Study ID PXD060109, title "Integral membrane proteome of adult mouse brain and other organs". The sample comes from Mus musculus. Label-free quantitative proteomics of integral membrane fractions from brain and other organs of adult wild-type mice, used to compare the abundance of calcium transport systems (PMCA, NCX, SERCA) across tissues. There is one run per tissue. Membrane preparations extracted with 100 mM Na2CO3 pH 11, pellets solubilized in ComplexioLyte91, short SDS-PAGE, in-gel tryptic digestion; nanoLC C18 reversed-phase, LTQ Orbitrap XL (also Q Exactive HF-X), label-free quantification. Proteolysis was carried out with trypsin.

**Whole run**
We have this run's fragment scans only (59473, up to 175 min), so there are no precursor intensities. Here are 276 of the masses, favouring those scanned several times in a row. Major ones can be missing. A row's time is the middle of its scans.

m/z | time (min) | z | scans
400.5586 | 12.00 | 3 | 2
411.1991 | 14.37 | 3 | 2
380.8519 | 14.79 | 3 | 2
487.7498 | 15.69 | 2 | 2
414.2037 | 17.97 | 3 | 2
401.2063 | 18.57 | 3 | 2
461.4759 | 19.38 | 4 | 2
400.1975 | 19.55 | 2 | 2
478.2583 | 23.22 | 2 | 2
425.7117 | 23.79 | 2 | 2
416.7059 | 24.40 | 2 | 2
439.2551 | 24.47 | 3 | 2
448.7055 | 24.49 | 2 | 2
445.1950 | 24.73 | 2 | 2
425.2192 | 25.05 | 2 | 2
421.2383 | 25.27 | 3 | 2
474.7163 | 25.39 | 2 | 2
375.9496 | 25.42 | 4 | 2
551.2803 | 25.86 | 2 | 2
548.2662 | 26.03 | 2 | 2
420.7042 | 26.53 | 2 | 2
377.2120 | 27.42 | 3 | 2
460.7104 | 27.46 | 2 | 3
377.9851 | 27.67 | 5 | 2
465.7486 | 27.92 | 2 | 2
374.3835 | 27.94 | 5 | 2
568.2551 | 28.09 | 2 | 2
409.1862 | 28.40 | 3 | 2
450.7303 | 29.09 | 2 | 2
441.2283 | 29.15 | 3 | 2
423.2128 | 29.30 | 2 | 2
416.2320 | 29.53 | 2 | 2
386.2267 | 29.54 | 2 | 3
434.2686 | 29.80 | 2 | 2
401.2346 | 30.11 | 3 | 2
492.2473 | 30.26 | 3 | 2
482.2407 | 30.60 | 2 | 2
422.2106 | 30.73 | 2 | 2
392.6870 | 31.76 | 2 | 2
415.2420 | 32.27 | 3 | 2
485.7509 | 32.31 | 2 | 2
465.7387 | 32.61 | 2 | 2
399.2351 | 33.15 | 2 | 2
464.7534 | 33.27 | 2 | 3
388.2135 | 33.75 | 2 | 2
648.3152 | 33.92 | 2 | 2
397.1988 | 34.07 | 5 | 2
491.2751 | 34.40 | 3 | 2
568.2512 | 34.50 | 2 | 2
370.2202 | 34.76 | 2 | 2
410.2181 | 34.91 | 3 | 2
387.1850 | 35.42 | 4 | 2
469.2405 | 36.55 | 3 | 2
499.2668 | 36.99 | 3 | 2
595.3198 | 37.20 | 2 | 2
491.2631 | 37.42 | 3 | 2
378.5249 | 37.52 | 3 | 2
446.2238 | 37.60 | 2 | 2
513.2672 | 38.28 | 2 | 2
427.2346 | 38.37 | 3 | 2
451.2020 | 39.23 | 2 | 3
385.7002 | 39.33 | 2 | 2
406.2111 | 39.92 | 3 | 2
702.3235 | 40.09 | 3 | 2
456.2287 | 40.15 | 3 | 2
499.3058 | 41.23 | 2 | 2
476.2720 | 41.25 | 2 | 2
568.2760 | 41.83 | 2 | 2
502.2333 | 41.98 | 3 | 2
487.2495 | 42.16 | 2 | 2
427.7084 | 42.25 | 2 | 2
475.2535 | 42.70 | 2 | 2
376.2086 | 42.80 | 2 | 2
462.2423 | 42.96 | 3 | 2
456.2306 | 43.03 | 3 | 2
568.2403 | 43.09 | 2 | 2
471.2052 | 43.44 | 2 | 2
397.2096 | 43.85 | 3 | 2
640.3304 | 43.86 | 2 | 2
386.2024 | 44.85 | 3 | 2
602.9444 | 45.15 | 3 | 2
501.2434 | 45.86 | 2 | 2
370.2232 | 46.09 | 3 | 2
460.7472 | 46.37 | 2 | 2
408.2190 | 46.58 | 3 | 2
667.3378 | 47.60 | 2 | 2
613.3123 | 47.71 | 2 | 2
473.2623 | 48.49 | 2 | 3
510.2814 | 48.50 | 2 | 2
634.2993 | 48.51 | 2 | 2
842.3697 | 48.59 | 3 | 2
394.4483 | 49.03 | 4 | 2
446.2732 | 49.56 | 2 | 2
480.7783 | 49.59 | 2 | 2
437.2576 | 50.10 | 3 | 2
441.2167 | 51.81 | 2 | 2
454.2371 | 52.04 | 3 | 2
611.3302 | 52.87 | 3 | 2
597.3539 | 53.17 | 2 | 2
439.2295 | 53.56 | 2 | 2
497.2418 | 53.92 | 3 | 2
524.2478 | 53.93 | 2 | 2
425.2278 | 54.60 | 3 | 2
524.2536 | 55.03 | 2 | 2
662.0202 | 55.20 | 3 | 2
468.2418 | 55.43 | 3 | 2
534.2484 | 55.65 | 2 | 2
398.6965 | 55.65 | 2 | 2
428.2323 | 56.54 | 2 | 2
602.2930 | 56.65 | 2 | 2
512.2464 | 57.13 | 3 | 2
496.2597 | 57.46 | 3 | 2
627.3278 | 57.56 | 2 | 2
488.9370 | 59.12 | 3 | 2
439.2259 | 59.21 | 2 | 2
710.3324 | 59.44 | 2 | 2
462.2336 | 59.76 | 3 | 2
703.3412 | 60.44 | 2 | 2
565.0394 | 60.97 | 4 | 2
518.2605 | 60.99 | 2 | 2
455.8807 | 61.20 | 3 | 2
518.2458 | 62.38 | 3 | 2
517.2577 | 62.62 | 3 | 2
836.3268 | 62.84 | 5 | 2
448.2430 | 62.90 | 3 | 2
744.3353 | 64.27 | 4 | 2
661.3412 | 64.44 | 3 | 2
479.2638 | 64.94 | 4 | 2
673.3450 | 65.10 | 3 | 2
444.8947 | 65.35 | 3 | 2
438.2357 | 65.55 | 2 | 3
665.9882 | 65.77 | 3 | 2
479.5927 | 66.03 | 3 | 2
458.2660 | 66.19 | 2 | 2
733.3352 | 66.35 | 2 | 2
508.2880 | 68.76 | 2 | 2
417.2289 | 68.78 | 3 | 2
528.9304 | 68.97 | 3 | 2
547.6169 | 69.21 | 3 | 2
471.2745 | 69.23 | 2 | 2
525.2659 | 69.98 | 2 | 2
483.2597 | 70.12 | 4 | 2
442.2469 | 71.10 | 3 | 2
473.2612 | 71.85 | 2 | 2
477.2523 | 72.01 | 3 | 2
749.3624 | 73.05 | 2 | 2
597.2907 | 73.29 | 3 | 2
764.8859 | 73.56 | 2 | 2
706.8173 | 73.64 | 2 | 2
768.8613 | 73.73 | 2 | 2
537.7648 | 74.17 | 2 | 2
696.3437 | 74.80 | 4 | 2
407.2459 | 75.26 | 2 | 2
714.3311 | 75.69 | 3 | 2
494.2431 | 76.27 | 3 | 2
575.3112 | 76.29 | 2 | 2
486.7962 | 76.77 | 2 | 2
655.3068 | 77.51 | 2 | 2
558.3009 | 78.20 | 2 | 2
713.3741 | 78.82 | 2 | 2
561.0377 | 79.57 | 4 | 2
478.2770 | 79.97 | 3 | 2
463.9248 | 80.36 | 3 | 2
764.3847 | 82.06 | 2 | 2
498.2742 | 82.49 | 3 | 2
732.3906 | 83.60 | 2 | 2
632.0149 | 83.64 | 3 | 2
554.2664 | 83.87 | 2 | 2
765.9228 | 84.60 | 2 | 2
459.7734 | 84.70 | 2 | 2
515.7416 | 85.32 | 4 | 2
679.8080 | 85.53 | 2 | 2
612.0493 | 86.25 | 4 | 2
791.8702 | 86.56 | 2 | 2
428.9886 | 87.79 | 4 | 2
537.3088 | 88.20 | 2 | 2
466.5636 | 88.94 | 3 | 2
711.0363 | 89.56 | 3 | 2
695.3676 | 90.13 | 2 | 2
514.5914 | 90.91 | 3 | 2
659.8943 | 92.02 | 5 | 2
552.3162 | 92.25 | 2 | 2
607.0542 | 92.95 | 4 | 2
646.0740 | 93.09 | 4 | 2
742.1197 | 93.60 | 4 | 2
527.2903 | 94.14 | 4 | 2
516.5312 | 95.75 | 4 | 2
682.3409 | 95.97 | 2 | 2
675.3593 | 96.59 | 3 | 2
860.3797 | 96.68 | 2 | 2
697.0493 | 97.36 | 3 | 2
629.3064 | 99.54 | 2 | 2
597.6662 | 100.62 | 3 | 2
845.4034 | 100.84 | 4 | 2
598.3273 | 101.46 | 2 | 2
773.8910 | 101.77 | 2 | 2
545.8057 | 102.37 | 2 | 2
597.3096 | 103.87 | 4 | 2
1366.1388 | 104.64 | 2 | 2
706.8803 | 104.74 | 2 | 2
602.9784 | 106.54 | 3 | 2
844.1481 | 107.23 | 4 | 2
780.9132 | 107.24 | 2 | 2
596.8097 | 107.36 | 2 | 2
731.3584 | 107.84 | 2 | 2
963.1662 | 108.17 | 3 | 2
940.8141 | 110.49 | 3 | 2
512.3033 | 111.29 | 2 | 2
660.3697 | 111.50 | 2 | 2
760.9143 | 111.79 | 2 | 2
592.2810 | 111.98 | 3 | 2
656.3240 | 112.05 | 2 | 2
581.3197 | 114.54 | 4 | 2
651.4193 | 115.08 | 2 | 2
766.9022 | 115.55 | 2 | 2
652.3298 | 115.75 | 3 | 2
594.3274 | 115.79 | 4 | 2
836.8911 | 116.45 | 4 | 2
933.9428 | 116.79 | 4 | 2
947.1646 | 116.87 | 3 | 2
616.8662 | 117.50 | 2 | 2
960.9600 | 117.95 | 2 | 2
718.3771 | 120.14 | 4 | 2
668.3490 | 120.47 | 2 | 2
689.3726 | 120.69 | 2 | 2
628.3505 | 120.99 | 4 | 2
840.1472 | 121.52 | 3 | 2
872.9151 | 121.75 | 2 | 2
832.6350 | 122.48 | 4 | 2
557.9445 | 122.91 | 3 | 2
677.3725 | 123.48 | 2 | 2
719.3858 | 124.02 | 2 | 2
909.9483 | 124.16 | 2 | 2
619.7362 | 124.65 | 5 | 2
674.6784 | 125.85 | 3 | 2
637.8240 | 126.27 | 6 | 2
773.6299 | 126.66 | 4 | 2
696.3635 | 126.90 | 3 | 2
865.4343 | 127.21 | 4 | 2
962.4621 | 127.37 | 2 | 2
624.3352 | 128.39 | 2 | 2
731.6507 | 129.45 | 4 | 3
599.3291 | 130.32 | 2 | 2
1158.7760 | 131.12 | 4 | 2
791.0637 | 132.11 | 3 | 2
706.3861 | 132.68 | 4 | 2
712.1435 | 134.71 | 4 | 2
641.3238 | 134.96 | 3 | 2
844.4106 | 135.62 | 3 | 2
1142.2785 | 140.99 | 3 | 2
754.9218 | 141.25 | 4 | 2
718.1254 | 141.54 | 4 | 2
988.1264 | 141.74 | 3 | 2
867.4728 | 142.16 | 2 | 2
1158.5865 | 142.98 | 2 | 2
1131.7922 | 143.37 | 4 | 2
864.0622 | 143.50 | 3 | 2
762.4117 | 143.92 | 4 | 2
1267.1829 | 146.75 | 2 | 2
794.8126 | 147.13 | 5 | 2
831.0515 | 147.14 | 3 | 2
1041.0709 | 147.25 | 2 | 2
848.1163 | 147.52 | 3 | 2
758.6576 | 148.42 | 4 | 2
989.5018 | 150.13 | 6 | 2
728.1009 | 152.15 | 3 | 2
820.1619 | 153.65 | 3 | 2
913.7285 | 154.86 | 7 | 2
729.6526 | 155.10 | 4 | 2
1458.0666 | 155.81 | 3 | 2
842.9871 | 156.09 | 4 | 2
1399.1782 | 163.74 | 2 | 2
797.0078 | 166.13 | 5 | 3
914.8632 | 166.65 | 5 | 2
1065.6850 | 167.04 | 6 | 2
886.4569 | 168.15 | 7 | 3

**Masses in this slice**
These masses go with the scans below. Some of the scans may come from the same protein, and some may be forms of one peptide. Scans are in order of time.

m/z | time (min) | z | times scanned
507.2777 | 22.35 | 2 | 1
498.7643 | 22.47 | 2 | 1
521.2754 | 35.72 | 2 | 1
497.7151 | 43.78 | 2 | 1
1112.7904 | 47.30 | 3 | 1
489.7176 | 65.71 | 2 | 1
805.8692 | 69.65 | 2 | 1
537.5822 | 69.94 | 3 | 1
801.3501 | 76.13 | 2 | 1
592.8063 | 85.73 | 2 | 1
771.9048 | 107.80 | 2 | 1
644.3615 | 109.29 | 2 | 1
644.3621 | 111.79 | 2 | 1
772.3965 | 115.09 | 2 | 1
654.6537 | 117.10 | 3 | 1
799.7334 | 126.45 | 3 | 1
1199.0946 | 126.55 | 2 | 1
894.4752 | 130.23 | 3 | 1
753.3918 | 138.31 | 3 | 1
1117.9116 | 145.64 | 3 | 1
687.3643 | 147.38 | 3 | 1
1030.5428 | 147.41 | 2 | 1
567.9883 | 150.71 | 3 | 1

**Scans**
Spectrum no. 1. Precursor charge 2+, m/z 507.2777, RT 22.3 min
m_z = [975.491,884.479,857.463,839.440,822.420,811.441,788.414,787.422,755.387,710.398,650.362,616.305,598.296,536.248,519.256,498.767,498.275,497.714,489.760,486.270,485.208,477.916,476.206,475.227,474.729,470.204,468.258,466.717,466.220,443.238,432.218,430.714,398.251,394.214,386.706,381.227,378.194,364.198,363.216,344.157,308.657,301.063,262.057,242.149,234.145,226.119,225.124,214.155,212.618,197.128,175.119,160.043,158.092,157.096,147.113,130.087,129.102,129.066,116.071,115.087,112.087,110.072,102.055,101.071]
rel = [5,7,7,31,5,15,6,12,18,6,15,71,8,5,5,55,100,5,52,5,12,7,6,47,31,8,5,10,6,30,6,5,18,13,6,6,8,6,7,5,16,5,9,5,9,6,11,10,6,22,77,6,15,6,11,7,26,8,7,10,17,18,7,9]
Annotated peaks: 101.071 a1, 102.055 immonium E, 112.087 immonium R-NH3, 129.066 int(AG), 158.092 y1-NH3, 175.119 y1, 214.155 a2, 225.124 b2-NH3, 242.149 b2, 308.657 y6^2, 344.157 y3-NH3, 378.194 y7-NH3^2, 381.227 b3-NH3, 386.706 y7^2, 398.251 b3, 432.218 y4, 498.275 precursor-H2O^2, 498.767 precursor-NH3^2, 519.256 y5, 598.296 y6-H2O, 616.305 y6, 710.398 b7, 755.387 y7-NH3, 811.441 a8, 822.420 b8-NH3, 839.440 b8
Peptide: QLRPSAGER
Confidence in the match: secure, 99%
Source protein: Sodium/mannose cotransporter SLC5A10 (Slc5a10, Q5SWY8)

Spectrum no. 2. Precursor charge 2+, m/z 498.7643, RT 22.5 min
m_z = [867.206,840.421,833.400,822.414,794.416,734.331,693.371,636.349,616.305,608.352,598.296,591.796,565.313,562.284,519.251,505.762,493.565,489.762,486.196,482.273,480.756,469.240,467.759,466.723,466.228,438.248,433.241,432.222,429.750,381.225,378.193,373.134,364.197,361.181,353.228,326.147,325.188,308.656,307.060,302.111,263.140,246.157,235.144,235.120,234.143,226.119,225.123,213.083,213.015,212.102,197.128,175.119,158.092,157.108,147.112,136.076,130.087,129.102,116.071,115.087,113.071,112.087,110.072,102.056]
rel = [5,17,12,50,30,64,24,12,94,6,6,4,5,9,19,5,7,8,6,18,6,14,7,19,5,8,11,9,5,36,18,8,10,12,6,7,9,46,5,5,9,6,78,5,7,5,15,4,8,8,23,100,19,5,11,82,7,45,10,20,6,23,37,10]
Against scan 1, this peptide measures about 17.03 Da lighter. Recurring here: scan 1's y1, y4, y5, y6 and y6^2. Moved by the same mass: that scan's b2 to 225.123, b3 to 381.225, b7 to 693.371, b8 to 822.414.
Annotated peaks: 102.056 immonium E, 112.087 immonium R-NH3, 157.108 y1-H2O, 158.092 y1-NH3, 175.119 y1, 197.128 a2, 225.123 b2, 308.656 y6^2, 353.228 a3, 361.181 y3, 364.197 b3-NH3, 378.193 y7-NH3^2, 381.225 b3, 432.222 y4, 489.762 precursor-H2O^2, 519.251 y5, 565.313 b5, 598.296 y6-H2O, 608.352 a6, 616.305 y6, 636.349 b6, 693.371 b7, 794.416 a8, 822.414 b8
Peptide: [Gln->pyro-Glu]-QLRPSAGER
Confidence in the match: secure, 99%
Source protein: Sodium/mannose cotransporter SLC5A10 (Slc5a10, Q5SWY8)

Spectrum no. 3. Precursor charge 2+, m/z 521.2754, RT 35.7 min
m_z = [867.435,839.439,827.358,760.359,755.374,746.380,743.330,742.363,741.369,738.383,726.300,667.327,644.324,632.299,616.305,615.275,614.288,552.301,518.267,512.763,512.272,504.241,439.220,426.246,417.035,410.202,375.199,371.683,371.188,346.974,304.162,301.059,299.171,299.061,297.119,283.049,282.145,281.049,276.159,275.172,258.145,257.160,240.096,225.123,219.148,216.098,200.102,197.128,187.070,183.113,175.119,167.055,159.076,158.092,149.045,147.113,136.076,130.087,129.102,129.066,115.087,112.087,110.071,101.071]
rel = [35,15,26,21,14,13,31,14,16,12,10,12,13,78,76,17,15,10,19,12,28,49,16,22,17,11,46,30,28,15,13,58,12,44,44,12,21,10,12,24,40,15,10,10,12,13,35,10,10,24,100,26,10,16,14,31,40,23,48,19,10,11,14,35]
Annotated peaks: none made
Peptide: unidentified

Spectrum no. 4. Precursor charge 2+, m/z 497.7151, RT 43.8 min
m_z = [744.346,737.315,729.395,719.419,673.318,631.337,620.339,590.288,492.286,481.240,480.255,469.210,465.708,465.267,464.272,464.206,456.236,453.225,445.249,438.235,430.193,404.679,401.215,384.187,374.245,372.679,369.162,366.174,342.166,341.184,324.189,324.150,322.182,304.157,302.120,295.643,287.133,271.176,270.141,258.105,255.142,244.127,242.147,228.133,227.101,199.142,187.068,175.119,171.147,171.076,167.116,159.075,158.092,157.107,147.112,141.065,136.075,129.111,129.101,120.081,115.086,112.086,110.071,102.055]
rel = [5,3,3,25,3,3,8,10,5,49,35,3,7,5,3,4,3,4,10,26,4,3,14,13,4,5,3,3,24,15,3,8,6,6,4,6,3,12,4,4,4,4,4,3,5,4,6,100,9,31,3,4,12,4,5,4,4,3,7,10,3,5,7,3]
Annotated peaks: 110.071 immonium H, 112.086 immonium R-NH3, 120.081 immonium F, 129.111 immonium R, 157.107 y1-H2O, 158.092 y1-NH3, 159.075 a2, 175.119 y1, 187.068 b2, 258.105 b3, 287.133 y4-NH3^2, 295.643 y4^2, 322.182 y2, 369.162 y5^2, 372.679 y6-CH4SO^2, 404.679 y6^2, 453.225 y3, 465.708 precursor-CH4SO^2, 590.288 y4, 673.318 y5-CH4SO, 737.315 y5
Peptide: ADAM[Oxidation]HMFR
Confidence in the match: secure, 99%
Source protein: Sodium/mannose cotransporter SLC5A10 (Slc5a10, Q5SWY8)

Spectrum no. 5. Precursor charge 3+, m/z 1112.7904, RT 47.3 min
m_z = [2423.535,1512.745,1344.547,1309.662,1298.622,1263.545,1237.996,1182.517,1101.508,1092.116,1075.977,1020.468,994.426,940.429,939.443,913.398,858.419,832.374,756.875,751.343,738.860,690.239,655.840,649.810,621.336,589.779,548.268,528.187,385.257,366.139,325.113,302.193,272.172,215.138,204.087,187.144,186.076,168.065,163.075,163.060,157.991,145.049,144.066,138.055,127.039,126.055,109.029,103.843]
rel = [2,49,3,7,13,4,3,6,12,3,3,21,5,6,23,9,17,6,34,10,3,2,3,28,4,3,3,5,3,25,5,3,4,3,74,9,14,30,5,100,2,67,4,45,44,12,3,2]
Annotated peaks: 138.055 HexNAc fragment, 144.066 HexNAc fragment, 168.065 HexNAc-2H2O, 186.076 HexNAc-H2O, 187.144 a2, 204.087 HexNAc, 215.138 b2, 272.172 y2, 366.139 HexHexNAc, 385.257 y3, 528.187 Hex2HexNAc, 548.268 y9^2, 756.875 Y1^2, 858.419 Y2^2, 939.443 Y3^2, 1020.468 Y4^2, 1101.508 Y5^2, 1309.662 Y0, 1512.745 Y1
Peptide: TIPN[Glycan:HexNAc2Hex10]TTC[Carbamidomethyl]HLPR
Confidence in the match: probable, 90%
Source protein: Sodium/mannose cotransporter SLC5A10 (Slc5a10, Q5SWY8)

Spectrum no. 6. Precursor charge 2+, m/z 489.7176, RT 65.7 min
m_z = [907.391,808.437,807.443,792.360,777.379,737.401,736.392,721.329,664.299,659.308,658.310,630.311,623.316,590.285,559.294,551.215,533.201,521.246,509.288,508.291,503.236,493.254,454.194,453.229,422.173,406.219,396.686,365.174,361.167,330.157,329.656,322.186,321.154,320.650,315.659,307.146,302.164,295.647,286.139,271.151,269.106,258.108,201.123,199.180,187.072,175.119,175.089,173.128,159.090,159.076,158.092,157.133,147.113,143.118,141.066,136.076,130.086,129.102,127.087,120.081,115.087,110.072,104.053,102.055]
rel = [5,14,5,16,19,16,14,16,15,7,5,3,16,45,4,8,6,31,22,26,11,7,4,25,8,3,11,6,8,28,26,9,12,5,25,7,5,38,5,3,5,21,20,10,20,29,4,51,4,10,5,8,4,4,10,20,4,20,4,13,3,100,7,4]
Compared with scan 4, the neutral mass is about 16.00 Da lighter. Recurring here: scan 4's b2, b3, y1, y2, y3, y4 and y4^2. Moved by the same mass, divided by the ion's charge: that scan's y5 to 721.329, y5^2 to 361.167, y6^2 to 396.686.
Annotated peaks: 104.053 immonium M, 110.072 immonium H, 120.081 immonium F, 158.092 y1-NH3, 159.076 a2, 175.119 y1, 187.072 b2, 258.108 b3, 269.106 int(MH), 295.647 y4^2, 322.186 y2, 361.167 y5^2, 396.686 y6^2, 453.229 y3, 454.194 y7^2, 590.285 y4, 721.329 y5, 792.360 y6, 907.391 y7
Peptide: ADAMHMFR
Confidence in the match: secure, 99%
Source protein: Sodium/mannose cotransporter SLC5A10 (Slc5a10, Q5SWY8)
Further peaks fit a co-eluting peptide: RNYSHALDGLYR, charge 3, m/z 488.92; its peaks: 271.151 b2, 508.291 y4, 521.246 b4, 623.316 y5, 658.310 b5

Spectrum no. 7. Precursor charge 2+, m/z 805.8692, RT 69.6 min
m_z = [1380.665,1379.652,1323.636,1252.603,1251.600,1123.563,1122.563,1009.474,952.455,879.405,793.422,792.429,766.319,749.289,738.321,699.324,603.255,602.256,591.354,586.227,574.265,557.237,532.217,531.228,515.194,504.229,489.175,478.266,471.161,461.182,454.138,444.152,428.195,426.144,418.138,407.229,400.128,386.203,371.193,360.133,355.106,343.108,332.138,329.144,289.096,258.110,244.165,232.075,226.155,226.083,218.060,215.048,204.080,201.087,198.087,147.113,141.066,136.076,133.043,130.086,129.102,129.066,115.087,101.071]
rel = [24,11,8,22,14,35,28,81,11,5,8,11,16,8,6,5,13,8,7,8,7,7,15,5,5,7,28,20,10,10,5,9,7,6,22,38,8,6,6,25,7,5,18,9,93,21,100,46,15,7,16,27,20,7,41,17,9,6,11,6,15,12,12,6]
Annotated peaks: 101.071 int(GA-CO), 129.066 int(GA), 129.102 y1-H2O, 130.086 y1-NH3, 133.043 immonium C(cam), 136.076 immonium Y, 147.113 y1, 201.087 int(AE), 204.080 a2, 218.060 int(C[Carbamidomethyl]G), 226.155 y2-H2O, 232.075 b2, 244.165 y2, 258.110 int(GAE), 289.096 b3, 332.138 a4, 360.133 b4, 371.193 int(GAEI), 386.203 int(SNIA), 407.229 y3, 418.138 int(C[Carbamidomethyl]GAE), 461.182 a5, 471.161 b5-H2O, 478.266 y4, 489.175 b5, 574.265 a6, 591.354 y5, 602.256 b6, 792.429 y7, 952.455 y8, 1009.474 y9, 1122.563 y10, 1123.563 y10 13C, 1251.600 y11, 1252.603 y11 13C, 1379.652 y13
Peptide: AC[Carbamidomethyl]GAEIGC[Carbamidomethyl]SNIAYPK
Confidence in the match: secure, 99%
Source protein: Sodium/mannose cotransporter SLC5A10 (Slc5a10, Q5SWY8)

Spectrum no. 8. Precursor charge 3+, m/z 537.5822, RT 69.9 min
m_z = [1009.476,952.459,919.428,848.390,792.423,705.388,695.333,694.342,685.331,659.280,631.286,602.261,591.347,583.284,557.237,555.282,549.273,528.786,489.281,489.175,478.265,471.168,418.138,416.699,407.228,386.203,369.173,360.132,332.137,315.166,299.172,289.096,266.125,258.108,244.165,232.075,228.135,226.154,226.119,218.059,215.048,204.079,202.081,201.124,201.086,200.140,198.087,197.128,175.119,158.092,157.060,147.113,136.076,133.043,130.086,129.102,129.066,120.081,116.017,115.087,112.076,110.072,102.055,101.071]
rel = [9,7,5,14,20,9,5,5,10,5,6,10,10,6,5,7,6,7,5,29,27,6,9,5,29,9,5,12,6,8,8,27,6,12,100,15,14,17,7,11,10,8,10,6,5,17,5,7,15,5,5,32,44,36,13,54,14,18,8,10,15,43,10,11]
The same neutral mass as scan 7, at another charge and at about the same time. Shared peaks include that scan's y1, y2, y3, y4, y5, y7, y8 and y9.
Annotated peaks: 101.071 int(GA-CO), 102.055 immonium E, 129.066 int(GA), 129.102 y1-H2O, 130.086 y1-NH3, 133.043 immonium C(cam), 136.076 immonium Y, 147.113 y1, 200.140 int(NI-CO), 201.086 int(AE), 202.081 int(SN), 204.079 a2, 218.059 int(C[Carbamidomethyl]G), 226.154 y2-H2O, 228.135 int(NI), 232.075 b2, 244.165 y2, 258.108 int(GAE), 289.096 b3, 299.172 int(NIA), 315.166 int(SNI), 332.137 a4, 360.132 b4, 386.203 int(SNIA), 407.228 y3, 418.138 int(C[Carbamidomethyl]GAE), 471.168 b5-H2O, 478.265 y4, 489.175 b5, 591.347 y5, 602.261 b6, 631.286 a7, 659.280 b7, 705.388 y6, 792.423 y7, 952.459 y8, 1009.476 y9
Peptide: AC[Carbamidomethyl]GAEIGC[Carbamidomethyl]SNIAYPK
Confidence in the match: secure, 99%
Source protein: Sodium/mannose cotransporter SLC5A10 (Slc5a10, Q5SWY8)

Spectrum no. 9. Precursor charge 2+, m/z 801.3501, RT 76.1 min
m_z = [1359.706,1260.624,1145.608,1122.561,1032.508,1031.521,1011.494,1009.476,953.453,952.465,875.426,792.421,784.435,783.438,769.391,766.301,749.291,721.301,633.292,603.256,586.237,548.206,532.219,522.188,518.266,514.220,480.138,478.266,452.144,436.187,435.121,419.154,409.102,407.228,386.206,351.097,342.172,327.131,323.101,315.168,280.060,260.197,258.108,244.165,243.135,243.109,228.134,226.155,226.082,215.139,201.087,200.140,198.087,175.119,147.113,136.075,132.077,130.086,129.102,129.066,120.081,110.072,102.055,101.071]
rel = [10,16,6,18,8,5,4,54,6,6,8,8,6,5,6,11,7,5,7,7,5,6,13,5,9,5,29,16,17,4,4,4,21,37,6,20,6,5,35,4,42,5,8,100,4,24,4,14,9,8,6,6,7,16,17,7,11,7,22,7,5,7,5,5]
Relative to scan 7, the neutral mass is about 9.04 Da lighter. Shared peaks include scan 7's y1, y2, y3, y4, y7, y9 and y10. Shifted by that mass: that scan's b3 to 280.060, b4 to 351.097, b5 to 480.138.
Annotated peaks: 101.071 int(GA-CO), 102.055 immonium E, 129.066 int(GA), 129.102 y1-H2O, 130.086 y1-NH3, 136.075 immonium Y, 147.113 y1, 200.140 int(NI-CO), 201.087 int(AE), 215.139 int(EI-CO), 226.155 y2-H2O, 228.134 int(NI), 243.135 int(EI), 244.165 y2, 258.108 int(GAE), 280.060 b3, 315.168 int(SNI), 323.101 a4, 351.097 b4, 386.206 int(SNIA), 407.228 y3, 409.102 int(C[Trioxidation]GAE), 452.144 a5, 478.266 y4, 480.138 b5, 792.421 y7, 1009.476 y9, 1122.561 y10
Peptide: AC[Trioxidation]GAEIGC[Carbamidomethyl]SNIAYPK
Confidence in the match: probable, 85%
Source protein: Sodium/mannose cotransporter SLC5A10 (Slc5a10, Q5SWY8)

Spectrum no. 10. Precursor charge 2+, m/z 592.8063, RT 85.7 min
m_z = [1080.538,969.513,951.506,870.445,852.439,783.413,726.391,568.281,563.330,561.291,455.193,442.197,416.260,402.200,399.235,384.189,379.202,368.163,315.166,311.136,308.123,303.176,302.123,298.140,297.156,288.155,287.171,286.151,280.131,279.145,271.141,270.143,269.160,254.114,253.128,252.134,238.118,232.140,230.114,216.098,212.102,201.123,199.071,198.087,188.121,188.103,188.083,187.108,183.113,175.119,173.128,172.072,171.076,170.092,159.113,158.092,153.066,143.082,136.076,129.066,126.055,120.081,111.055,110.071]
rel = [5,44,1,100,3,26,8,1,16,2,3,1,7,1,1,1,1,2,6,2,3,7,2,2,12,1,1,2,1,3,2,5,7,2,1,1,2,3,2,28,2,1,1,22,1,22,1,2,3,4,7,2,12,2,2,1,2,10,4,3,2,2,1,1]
Annotated peaks: 120.081 immonium F, 129.066 int(AG), 136.076 immonium Y, 158.092 y1-NH3, 159.113 int(VS-CO), 173.128 int(TV-CO), 175.119 y1, 183.113 int(TV-H2O), 187.108 int(VS), 188.103 a2, 198.087 b2-H2O, 199.071 b2-NH3, 201.123 int(TV), 216.098 b2, 232.140 y2, 270.143 int(TVS-H2O), 286.151 y3-NH3, 287.171 a3, 288.155 int(TVS), 297.156 b3-H2O, 298.140 b3-NH3, 303.176 y3, 308.123 int(SGY), 311.136 int(YF), 315.166 b3, 368.163 int(GYF), 384.189 b4-H2O, 399.235 y4-NH3, 402.200 b4, 416.260 y4, 442.197 b5-NH3, 455.193 int(SGYF), 563.330 y5, 726.391 y6, 783.413 y7, 852.439 y8-H2O, 870.445 y8, 951.506 y9-H2O, 969.513 y9
Peptide: NTVSGYFLAGR
Confidence in the match: secure, 99%
Source protein: Sodium/mannose cotransporter SLC5A10 (Slc5a10, Q5SWY8)

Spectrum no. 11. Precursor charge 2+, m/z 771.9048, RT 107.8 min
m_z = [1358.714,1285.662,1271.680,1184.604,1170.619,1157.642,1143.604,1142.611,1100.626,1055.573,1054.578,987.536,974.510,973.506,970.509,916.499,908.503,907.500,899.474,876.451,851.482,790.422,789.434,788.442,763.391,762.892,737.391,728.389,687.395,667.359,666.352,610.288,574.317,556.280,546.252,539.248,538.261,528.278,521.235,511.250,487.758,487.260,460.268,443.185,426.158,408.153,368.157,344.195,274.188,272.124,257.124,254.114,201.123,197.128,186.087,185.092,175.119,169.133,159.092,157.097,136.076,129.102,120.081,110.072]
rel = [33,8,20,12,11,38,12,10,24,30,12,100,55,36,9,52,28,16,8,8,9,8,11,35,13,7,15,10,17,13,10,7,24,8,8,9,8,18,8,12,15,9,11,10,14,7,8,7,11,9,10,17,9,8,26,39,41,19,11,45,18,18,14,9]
Annotated peaks: 157.097 a2, 159.092 immonium W, 175.119 y1, 185.092 b2, 254.114 b3-H2O, 272.124 b3, 274.188 y2, 368.157 b4-H2O, 426.158 b5-NH3, 443.185 b5, 460.268 y3, 538.261 b6-H2O, 539.248 b6-NH3, 610.288 b7-NH3, 687.395 y5, 728.389 y13^2, 762.892 precursor-H2O^2, 763.391 precursor-NH3^2, 788.442 y6, 899.474 y7-NH3, 916.499 y7, 970.509 y8-NH3, 987.536 y8, 1100.626 y9, 1157.642 y10, 1271.680 y11, 1358.714 y12
Peptide: SPSNGLAQTLNWVR
Confidence in the match: secure, 99%
Source protein: Lipase maturation factor 2 (Lmf2, Q8C3X8)
Further peaks fit a co-eluting peptide: ANATEFGLASGVFTR, charge 2, m/z 770.89; its peaks: 186.087 b2, 257.124 b3, 666.352 y6, 737.391 y7, 907.500 y9

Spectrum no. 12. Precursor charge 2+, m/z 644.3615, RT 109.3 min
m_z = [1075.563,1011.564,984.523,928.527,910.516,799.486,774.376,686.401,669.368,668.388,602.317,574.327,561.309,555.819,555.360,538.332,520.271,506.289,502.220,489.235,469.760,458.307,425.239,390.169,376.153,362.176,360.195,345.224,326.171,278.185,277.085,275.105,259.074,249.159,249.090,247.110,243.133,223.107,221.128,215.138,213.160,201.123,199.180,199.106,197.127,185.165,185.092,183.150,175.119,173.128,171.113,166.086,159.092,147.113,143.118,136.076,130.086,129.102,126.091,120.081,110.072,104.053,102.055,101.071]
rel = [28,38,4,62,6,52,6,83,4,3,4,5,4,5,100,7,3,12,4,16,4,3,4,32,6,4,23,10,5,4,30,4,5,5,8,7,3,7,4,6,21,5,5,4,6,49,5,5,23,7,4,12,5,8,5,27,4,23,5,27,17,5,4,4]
Annotated peaks: 102.055 immonium E, 104.053 immonium M, 143.118 int(IG-CO), 171.113 int(IG), 175.119 y1, 185.165 a2, 213.160 b2, 215.138 int(EL-CO), 243.133 int(EL), 247.110 int(VM[Oxidation]), 249.090 int(M[Oxidation]E-CO), 259.074 int(M[Oxidation]E-H2O), 277.085 int(M[Oxidation]E), 278.185 y5^2, 345.224 y3, 360.195 b3, 376.153 int(VM[Oxidation]E), 390.169 int(M[Oxidation]EL), 425.239 b4-CH4SO, 458.307 y4, 489.235 b4, 538.332 y5-NH3, 555.360 y5, 574.327 a5, 602.317 b5, 669.368 y6-NH3, 686.401 y6, 799.486 y7, 910.516 y8-H2O, 928.527 y8, 1011.564 y9-CH4SO, 1075.563 y9
Peptide: LVM[Oxidation]ELMPIGLR
Confidence in the match: secure, 99%
Source protein: Sodium/mannose cotransporter SLC5A10 (Slc5a10, Q5SWY8)

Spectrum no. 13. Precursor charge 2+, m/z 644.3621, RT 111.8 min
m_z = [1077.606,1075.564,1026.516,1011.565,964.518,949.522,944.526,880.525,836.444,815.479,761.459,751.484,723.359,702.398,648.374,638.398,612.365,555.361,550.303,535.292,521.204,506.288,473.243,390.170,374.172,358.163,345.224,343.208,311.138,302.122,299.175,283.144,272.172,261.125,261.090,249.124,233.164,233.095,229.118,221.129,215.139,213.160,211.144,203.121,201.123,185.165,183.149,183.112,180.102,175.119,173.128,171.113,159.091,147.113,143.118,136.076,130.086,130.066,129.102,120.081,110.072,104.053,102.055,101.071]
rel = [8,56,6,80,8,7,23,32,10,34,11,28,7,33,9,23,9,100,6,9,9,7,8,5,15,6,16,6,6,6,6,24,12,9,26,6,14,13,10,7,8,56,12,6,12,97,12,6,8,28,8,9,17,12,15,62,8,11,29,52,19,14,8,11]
Same precursor as scan 12, but 2 min later. A modification may sit on another residue here, which would move the fragments between the two sites. The peaks in common include that scan's b2, y1, y3, y5 and y9.
Annotated peaks: 102.055 immonium E, 104.053 immonium M, 175.119 y1, 185.165 a2, 213.160 b2, 345.224 y3, 374.172 int(MEL), 390.170 int(ELM[Oxidation]), 473.243 b4, 555.361 y5, 612.365 precursor-CH4SO^2, 638.398 y6-CH4SO, 702.398 y6, 751.484 y7-CH4SO, 815.479 y7, 880.525 y8-CH4SO, 944.526 y8, 1011.565 y9-CH4SO, 1075.564 y9
Peptide: LVMELM[Oxidation]PIGLR
Confidence in the match: secure, 99%
Source protein: Sodium/mannose cotransporter SLC5A10 (Slc5a10, Q5SWY8)

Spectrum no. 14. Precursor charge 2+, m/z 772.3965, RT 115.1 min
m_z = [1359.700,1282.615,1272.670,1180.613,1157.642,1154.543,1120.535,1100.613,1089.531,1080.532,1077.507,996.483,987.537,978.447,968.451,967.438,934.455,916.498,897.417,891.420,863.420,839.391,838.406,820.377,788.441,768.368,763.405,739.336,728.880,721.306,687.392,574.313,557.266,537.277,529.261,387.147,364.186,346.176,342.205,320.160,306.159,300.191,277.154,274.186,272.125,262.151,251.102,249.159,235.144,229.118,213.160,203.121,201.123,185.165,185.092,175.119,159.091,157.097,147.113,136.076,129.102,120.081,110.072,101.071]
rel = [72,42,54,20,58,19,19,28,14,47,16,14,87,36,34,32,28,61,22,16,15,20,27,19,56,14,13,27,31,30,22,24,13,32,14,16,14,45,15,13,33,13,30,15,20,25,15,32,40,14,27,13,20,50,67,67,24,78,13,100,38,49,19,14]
Relative to scan 11, this peptide measures about 0.98 Da heavier. Recurring here: scan 11's y1, y2, y5, y6, y7, y8, y9 and y10. Moved by the same mass, divided by the ion's charge: scan 11's y11 to 1272.670, y12 to 1359.700, y13^2 to 728.880.
Annotated peaks: 101.071 immonium Q, 157.097 a2, 159.091 immonium W, 175.119 y1, 185.092 b2, 272.125 b3, 274.186 y2, 387.147 b4, 574.313 y4, 687.392 y5, 728.880 y13^2, 788.441 y6, 839.391 b9-H2O, 916.498 y7, 987.537 y8, 1100.613 y9, 1157.642 y10, 1272.670 y11, 1359.700 y12
Peptide: SPSN[Deamidated]GLAQTLNWVR
Confidence in the match: secure, 99%
Source protein: Lipase maturation factor 2 (Lmf2, Q8C3X8)

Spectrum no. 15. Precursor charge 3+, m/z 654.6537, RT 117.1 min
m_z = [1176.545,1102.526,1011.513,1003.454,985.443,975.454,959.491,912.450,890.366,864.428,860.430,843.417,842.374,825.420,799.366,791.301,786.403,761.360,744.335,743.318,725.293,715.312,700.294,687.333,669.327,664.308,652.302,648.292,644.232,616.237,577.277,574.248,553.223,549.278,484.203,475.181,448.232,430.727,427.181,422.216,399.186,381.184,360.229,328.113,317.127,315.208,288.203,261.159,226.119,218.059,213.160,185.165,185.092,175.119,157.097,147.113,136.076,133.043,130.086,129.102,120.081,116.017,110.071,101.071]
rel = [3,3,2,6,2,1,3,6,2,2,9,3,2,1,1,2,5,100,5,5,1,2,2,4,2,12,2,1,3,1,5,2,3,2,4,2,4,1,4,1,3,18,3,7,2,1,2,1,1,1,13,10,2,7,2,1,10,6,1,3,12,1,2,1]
Annotated peaks: 120.081 immonium F, 129.102 int(VG-CO), 133.043 immonium C(cam), 157.097 int(VG), 175.119 y1, 185.092 int(PS), 185.165 a2, 213.160 b2, 218.059 int(GC[Carbamidomethyl]), 261.159 int(LF), 288.203 y2, 317.127 int(VGC[Carbamidomethyl]), 328.113 int(PDD), 360.229 b3, 381.184 y6^2, 427.181 int(PDDV), 448.232 y3, 475.181 int(FPDD), 484.203 int(PDDVG), 577.277 y4, 644.232 int(PDDVGC[Carbamidomethyl]), 664.308 y5, 669.327 b6-H2O, 687.333 b6, 744.335 y6-NH3, 761.360 y6, 786.403 b7, 825.420 b8-H2O, 843.417 b8, 860.430 y7, 959.491 y8, 975.454 a9, 985.443 b9-H2O, 1003.454 b9, 1102.526 b10, 1176.545 y10
Peptide: VLFPDDVGC[Carbamidomethyl]VVPSEC[Carbamidomethyl]LR
Confidence in the match: secure, 99%
Source protein: Sodium/mannose cotransporter SLC5A10 (Slc5a10, Q5SWY8)

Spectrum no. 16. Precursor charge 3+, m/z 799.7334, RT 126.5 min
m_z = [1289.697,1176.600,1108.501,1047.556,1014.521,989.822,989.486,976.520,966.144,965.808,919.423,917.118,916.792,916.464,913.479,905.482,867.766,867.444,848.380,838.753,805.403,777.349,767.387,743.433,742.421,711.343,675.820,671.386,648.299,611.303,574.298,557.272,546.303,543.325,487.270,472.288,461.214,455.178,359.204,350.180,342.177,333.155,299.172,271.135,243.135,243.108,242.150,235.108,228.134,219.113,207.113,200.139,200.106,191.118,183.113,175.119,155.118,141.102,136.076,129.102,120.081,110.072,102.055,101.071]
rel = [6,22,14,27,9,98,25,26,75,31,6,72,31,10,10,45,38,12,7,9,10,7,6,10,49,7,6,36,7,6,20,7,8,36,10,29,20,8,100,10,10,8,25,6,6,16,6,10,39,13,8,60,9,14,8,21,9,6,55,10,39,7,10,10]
Annotated peaks: 101.071 immonium Q, 102.055 immonium E, 120.081 immonium F, 136.076 immonium Y, 175.119 y1, 191.118 a2, 207.113 int(AY-CO), 219.113 b2, 228.134 y4-NH3^2, 235.108 int(AY), 242.150 int(QI), 243.108 int(NQ), 243.135 int(LE), 299.172 int(QIG), 333.155 b3, 342.177 y3-NH3, 359.204 y3, 461.214 b4, 472.288 y4, 543.325 y5, 546.303 a5, 557.272 b5-NH3, 574.298 b5, 671.386 y6, 742.421 y7, 905.482 y8, 976.520 y9, 1047.556 y10, 1108.501 b10, 1176.600 y11
Peptide: AFNQIGGYEQLEAAYAQAIPSR
Confidence in the match: secure, 99%
Source protein: Sodium/mannose cotransporter SLC5A10 (Slc5a10, Q5SWY8)

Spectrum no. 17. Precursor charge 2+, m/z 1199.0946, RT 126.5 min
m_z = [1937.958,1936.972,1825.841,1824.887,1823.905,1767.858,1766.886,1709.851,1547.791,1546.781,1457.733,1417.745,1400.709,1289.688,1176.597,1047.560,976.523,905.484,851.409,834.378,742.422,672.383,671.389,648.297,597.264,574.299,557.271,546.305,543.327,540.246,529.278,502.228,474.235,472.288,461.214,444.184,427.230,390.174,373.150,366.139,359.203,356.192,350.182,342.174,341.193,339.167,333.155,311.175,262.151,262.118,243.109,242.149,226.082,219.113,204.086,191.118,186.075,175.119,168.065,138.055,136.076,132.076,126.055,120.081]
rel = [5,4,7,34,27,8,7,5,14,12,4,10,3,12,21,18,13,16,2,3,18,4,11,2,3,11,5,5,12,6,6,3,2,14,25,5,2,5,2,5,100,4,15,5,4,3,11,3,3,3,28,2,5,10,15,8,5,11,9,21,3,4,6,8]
The same neutral mass as scan 16, at another charge and at about the same time. The peaks in common include scan 16's y4, y5, y6, y7, y8, y9, y10 and y11.
Annotated peaks: 120.081 immonium F, 136.076 immonium Y, 175.119 y1, 191.118 a2, 219.113 b2, 242.149 int(QI), 243.109 int(NQ), 262.118 int(FN), 262.151 y2, 333.155 b3, 341.193 y3-H2O, 342.174 y3-NH3, 356.192 int(NQI), 359.203 y3, 390.174 int(FNQ), 444.184 b4-NH3, 461.214 b4, 472.288 y4, 543.327 y5, 546.305 a5, 557.271 b5-NH3, 574.299 b5, 671.389 y6, 742.422 y7, 834.378 b8-NH3, 851.409 b8, 905.484 y8, 976.523 y9, 1047.560 y10, 1176.597 y11, 1289.688 y12, 1400.709 y13-NH3, 1417.745 y13, 1546.781 y14, 1547.791 y14 13C, 1709.851 y15, 1766.886 y16, 1823.905 y17, 1936.972 y18
Peptide: AFNQIGGYEQLEAAYAQAIPSR
Confidence in the match: secure, 99%
Source protein: Sodium/mannose cotransporter SLC5A10 (Slc5a10, Q5SWY8)

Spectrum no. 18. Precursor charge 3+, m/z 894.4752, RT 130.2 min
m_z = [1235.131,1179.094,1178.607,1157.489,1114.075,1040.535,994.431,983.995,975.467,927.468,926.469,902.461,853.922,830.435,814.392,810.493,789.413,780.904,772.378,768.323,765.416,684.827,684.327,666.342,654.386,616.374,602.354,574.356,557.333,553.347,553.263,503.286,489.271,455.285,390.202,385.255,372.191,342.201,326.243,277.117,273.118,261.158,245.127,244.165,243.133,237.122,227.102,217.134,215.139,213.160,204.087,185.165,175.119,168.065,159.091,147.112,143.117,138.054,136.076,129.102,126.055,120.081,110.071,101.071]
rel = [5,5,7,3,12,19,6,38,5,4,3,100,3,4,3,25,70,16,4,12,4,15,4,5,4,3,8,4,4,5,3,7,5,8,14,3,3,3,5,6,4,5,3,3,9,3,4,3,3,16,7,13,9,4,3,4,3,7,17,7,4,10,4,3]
Annotated peaks: 101.071 immonium Q, 120.081 immonium F, 136.076 immonium Y, 175.119 y1, 185.165 a2, 213.160 b2, 215.139 int(LE-CO), 227.102 int(PE), 243.133 int(LE), 261.158 int(FL), 277.117 int(EF), 326.243 b3, 342.201 int(VLE), 372.191 int(LEF-H2O), 385.255 y3, 390.202 int(LEF), 455.285 b4, 489.271 int(VLEF), 503.286 int(LEFL), 553.263 int(EFLY), 553.347 y5, 574.356 a5, 602.354 b5, 780.904 y14-NH3^2, 789.413 y14^2, 810.493 y7, 902.461 y16^2, 983.995 y17^2, 1040.535 y18^2, 1114.075 y19^2, 1235.131 y21^2
Peptide: LVLEFLYPEPPC[Carbamidomethyl]GQIDTRPAPLR
Confidence in the match: secure, 99%
Source protein: Sodium/mannose cotransporter SLC5A10 (Slc5a10, Q5SWY8)

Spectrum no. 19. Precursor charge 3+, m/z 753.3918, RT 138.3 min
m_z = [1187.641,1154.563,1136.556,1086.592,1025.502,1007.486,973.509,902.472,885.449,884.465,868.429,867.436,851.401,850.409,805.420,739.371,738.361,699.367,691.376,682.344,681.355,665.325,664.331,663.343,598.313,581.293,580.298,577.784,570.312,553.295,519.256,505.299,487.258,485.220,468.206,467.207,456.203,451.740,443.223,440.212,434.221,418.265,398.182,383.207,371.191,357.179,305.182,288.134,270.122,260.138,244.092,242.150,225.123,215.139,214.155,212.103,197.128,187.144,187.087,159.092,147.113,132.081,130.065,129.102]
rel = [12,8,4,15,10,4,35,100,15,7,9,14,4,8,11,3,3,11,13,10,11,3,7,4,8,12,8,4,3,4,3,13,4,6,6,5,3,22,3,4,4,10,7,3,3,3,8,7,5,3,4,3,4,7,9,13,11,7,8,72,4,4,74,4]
Annotated peaks: 129.102 y1-H2O, 147.113 y1, 159.092 immonium W, 187.144 int(LT-CO), 197.128 int(LT-H2O), 212.103 int(PN), 214.155 a2, 215.139 int(LT), 225.123 b2-NH3, 242.150 b2, 244.092 int(EN), 260.138 int(TW-CO), 270.122 int(TW-H2O), 288.134 int(TW), 305.182 y3, 357.179 int(IEN), 371.191 b3, 398.182 int(PNW), 418.265 y4, 443.223 y8-NH3^2, 451.740 y8^2, 468.206 b4-NH3, 487.258 y9^2, 505.299 y5, 581.293 b5-NH3, 598.313 b5, 681.355 b6-H2O, 682.344 b6-NH3, 691.376 y6, 699.367 b6, 805.420 y7, 867.436 b7-H2O, 884.465 y8-H2O, 885.449 b7, 902.472 y8, 973.509 y9, 1086.592 y10, 1154.563 b9-H2O, 1187.641 y11
Peptide: QIENLTWWTLAPNWSLGTK
Confidence in the match: secure, 99%
Source protein: Sodium/mannose cotransporter SLC5A10 (Slc5a10, Q5SWY8)

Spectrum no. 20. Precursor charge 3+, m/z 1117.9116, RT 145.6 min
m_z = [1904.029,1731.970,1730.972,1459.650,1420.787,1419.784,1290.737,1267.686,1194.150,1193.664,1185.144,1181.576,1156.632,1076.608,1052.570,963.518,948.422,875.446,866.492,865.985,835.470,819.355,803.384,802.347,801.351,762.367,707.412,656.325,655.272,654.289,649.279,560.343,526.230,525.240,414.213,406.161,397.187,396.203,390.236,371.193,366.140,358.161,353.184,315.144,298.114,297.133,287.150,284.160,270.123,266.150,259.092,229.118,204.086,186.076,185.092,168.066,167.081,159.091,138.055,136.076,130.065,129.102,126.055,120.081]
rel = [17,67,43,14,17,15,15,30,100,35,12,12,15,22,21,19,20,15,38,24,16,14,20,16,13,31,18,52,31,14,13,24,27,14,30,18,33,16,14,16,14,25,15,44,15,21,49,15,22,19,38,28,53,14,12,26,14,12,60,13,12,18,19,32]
Annotated peaks: 120.081 immonium F, 129.102 y1-H2O, 159.091 immonium W, 167.081 int(PS-H2O), 185.092 int(PS), 229.118 int(VE), 259.092 int(EE), 266.150 int(PSV-H2O), 284.160 int(PSV), 287.150 a2, 297.133 b2-H2O, 298.114 b2-NH3, 315.144 b2, 358.161 int(VEE), 371.193 int(PSVS), 390.236 y3, 396.203 b3-H2O, 397.187 b3-NH3, 406.161 int(EEF), 414.213 b3, 525.240 b4-H2O, 526.230 b4-NH3, 560.343 y5, 654.289 b5-H2O, 655.272 b5-NH3, 707.412 y6, 801.351 b6-H2O, 802.347 b6-NH3, 819.355 b6, 835.470 y7, 865.985 y15^2, 866.492 y15^2 13C, 948.422 b7-H2O, 963.518 y8, 1076.608 y9, 1185.144 y22-NH3^2, 1193.664 y22^2, 1290.737 y11, 1419.784 y12, 1420.787 y12 13C, 1730.972 y15, 1731.970 y15 13C
Peptide: QWVEEFFPSVSLGDPTLETLLQQFGLKDK
Confidence in the match: probable, 90%
Source protein: Lipase maturation factor 2 (Lmf2, Q8C3X8)

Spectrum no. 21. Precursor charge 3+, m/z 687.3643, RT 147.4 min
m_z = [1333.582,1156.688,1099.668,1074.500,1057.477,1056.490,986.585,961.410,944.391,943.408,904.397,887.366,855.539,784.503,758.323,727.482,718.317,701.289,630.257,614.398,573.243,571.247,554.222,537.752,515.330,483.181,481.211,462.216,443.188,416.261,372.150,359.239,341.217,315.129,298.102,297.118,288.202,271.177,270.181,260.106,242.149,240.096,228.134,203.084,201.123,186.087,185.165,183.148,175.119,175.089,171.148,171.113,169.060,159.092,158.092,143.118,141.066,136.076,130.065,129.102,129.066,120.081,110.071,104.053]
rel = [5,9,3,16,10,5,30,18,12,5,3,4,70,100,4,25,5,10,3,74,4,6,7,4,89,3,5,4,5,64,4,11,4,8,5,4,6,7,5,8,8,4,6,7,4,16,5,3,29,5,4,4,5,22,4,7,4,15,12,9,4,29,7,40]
Annotated peaks: 104.053 immonium M, 120.081 immonium F, 129.066 int(GA), 143.118 int(GL-CO), 158.092 a2, 159.092 immonium W, 169.060 b2-NH3, 171.113 int(GL), 175.089 int(MA-CO), 175.119 y1, 186.087 b2, 203.084 int(MA), 228.134 int(VGA), 242.149 int(AGL), 260.106 int(MAG), 270.181 int(GLV), 271.177 y2-NH3, 288.202 y2, 297.118 b3-H2O, 298.102 b3-NH3, 315.129 b3, 341.217 int(AGLV), 359.239 y3, 372.150 int(NEQ), 416.261 y4, 443.188 b4, 462.216 int(GAFW), 483.181 b5-NH3, 515.330 y5, 554.222 b6-NH3, 571.247 b6, 614.398 y6, 701.289 b7-NH3, 718.317 b7, 727.482 y7, 784.503 y8, 855.539 y9, 887.366 b8-NH3, 904.397 b8, 943.408 b9-H2O, 944.391 b9-NH3, 961.410 b9, 986.585 y10, 1056.490 b10-H2O, 1057.477 b10-NH3, 1074.500 b10, 1099.668 y11, 1156.688 y12
Peptide: ANEQGAFWGLMAGLVVGALR
Confidence in the match: secure, 99%
Source protein: Sodium/mannose cotransporter SLC5A10 (Slc5a10, Q5SWY8)

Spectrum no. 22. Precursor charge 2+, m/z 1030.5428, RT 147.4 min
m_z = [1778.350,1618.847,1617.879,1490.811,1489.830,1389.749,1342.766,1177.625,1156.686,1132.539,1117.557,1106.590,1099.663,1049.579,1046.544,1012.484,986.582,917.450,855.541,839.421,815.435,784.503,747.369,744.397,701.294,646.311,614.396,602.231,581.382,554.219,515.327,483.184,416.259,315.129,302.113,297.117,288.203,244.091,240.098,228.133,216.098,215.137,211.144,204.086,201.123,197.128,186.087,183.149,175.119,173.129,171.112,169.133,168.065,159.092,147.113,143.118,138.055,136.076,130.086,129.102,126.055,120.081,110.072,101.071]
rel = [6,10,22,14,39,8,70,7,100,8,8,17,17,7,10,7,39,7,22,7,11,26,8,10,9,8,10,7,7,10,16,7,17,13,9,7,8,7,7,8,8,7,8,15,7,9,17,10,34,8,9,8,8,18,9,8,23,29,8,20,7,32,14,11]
Same neutral mass as scan 21, at another charge and at about the same time. The peaks in common include scan 21's y4, y5, y6, y8, y9, y10, y11 and y12.
Annotated peaks: 101.071 immonium Q, 120.081 immonium F, 143.118 int(GL-CO), 159.092 immonium W, 171.112 int(GL), 175.119 y1, 186.087 b2, 216.098 int(NE-CO), 228.133 int(VGA), 244.091 int(NE), 288.203 y2, 297.117 b3-H2O, 315.129 b3, 416.259 y4, 483.184 b5-NH3, 515.327 y5, 554.219 b6-NH3, 614.396 y6, 701.294 b7-NH3, 784.503 y8, 855.541 y9, 986.582 y10, 1099.663 y11, 1156.686 y12, 1342.766 y13, 1489.830 y14, 1617.879 y16
Peptide: ANEQGAFWGLMAGLVVGALR
Confidence in the match: secure, 99%
Source protein: Sodium/mannose cotransporter SLC5A10 (Slc5a10, Q5SWY8)

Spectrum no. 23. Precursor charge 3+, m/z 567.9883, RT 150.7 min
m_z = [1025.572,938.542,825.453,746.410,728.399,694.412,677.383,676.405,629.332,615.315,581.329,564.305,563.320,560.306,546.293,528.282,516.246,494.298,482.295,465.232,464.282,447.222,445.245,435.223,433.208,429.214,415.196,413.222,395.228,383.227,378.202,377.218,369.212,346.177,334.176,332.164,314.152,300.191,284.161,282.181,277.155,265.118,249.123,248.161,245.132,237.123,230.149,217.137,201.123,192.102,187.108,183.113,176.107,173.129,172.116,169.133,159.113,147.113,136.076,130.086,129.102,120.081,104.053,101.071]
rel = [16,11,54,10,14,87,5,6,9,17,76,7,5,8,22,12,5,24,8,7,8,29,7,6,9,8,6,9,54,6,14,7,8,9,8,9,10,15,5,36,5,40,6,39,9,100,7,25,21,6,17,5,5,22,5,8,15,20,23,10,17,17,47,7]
Annotated peaks: 104.053 immonium M, 120.081 immonium F, 129.102 y1-H2O, 130.086 y1-NH3, 136.076 immonium Y, 147.113 y1, 159.113 int(SV-CO), 173.129 int(LS-CO), 183.113 int(LS-H2O), 187.108 int(SV), 201.123 int(LS), 217.137 int(LM-CO), 230.149 y2-H2O, 237.123 a2, 245.132 int(LM), 248.161 y2, 249.123 int(FT), 265.118 b2, 277.155 int(YL), 282.181 int(LSV-H2O), 300.191 int(LSV), 314.152 int(SLM-H2O), 332.164 int(SLM), 334.176 int(SVF), 377.218 y3-H2O, 378.202 b3, 395.228 y3, 435.223 int(SVFT), 445.245 int(LSLM), 447.222 b4-H2O, 465.232 b4, 494.298 y4, 546.293 b5-H2O, 563.320 y5-H2O, 564.305 b5, 581.329 y5, 676.405 y6-H2O, 677.383 b6, 694.412 y6, 746.410 b7-H2O, 825.453 y7, 938.542 y8, 1025.572 y9
Peptide: TYLSVLSLMLSVFTK
Confidence in the match: secure, 99%
Source protein: Sodium/mannose cotransporter SLC5A10 (Slc5a10, Q5SWY8)

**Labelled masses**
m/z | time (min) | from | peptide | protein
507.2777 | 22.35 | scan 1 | QLRPSAGER | Slc5a10
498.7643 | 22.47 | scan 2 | [Gln->pyro-Glu]-QLRPSAGER | Slc5a10
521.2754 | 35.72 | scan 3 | unassigned | -
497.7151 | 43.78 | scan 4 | ADAM[Oxidation]HMFR | Slc5a10
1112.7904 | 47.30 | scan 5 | TIPN[Glycan:HexNAc2Hex10]TTC[Carbamidomethyl]HLPR | Slc5a10
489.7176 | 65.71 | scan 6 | ADAMHMFR | Slc5a10
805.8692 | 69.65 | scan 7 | AC[Carbamidomethyl]GAEIGC[Carbamidomethyl]SNIAYPK | Slc5a10
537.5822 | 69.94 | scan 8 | AC[Carbamidomethyl]GAEIGC[Carbamidomethyl]SNIAYPK | Slc5a10
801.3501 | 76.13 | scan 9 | AC[Trioxidation]GAEIGC[Carbamidomethyl]SNIAYPK | Slc5a10
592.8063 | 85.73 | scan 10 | NTVSGYFLAGR | Slc5a10
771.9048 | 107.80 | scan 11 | SPSNGLAQTLNWVR | Lmf2
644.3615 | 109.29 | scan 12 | LVM[Oxidation]ELMPIGLR | Slc5a10
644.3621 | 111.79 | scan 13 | LVMELM[Oxidation]PIGLR | Slc5a10
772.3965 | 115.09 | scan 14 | SPSN[Deamidated]GLAQTLNWVR | Lmf2
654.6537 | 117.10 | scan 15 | VLFPDDVGC[Carbamidomethyl]VVPSEC[Carbamidomethyl]LR | Slc5a10
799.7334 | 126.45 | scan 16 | AFNQIGGYEQLEAAYAQAIPSR | Slc5a10
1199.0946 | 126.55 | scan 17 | AFNQIGGYEQLEAAYAQAIPSR | Slc5a10
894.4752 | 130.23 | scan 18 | LVLEFLYPEPPC[Carbamidomethyl]GQIDTRPAPLR | Slc5a10
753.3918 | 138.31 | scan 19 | QIENLTWWTLAPNWSLGTK | Slc5a10
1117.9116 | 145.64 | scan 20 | QWVEEFFPSVSLGDPTLETLLQQFGLKDK | Lmf2
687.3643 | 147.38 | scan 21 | ANEQGAFWGLMAGLVVGALR | Slc5a10
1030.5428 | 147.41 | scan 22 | ANEQGAFWGLMAGLVVGALR | Slc5a10
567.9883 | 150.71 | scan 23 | TYLSVLSLMLSVFTK | Slc5a10

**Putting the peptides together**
- Scans 1, 2, 4, 5, 6, 7, 8, 9, 10, 12, 13, 15, 16, 17, 18, 19, 21, 22 and 23: 12 peptides of Sodium/mannose cotransporter SLC5A10 (Slc5a10, Q5SWY8). These scans cover residues 45-55, 135-149, 214-254, 324-366, 399-407, 467-509 and 542-560 of its 596 residues.
- Scans 11, 14 and 20: 2 peptides of Lipase maturation factor 2 (Lmf2, Q8C3X8). These scans cover residues 578-606 and 613-626 of its 702 residues.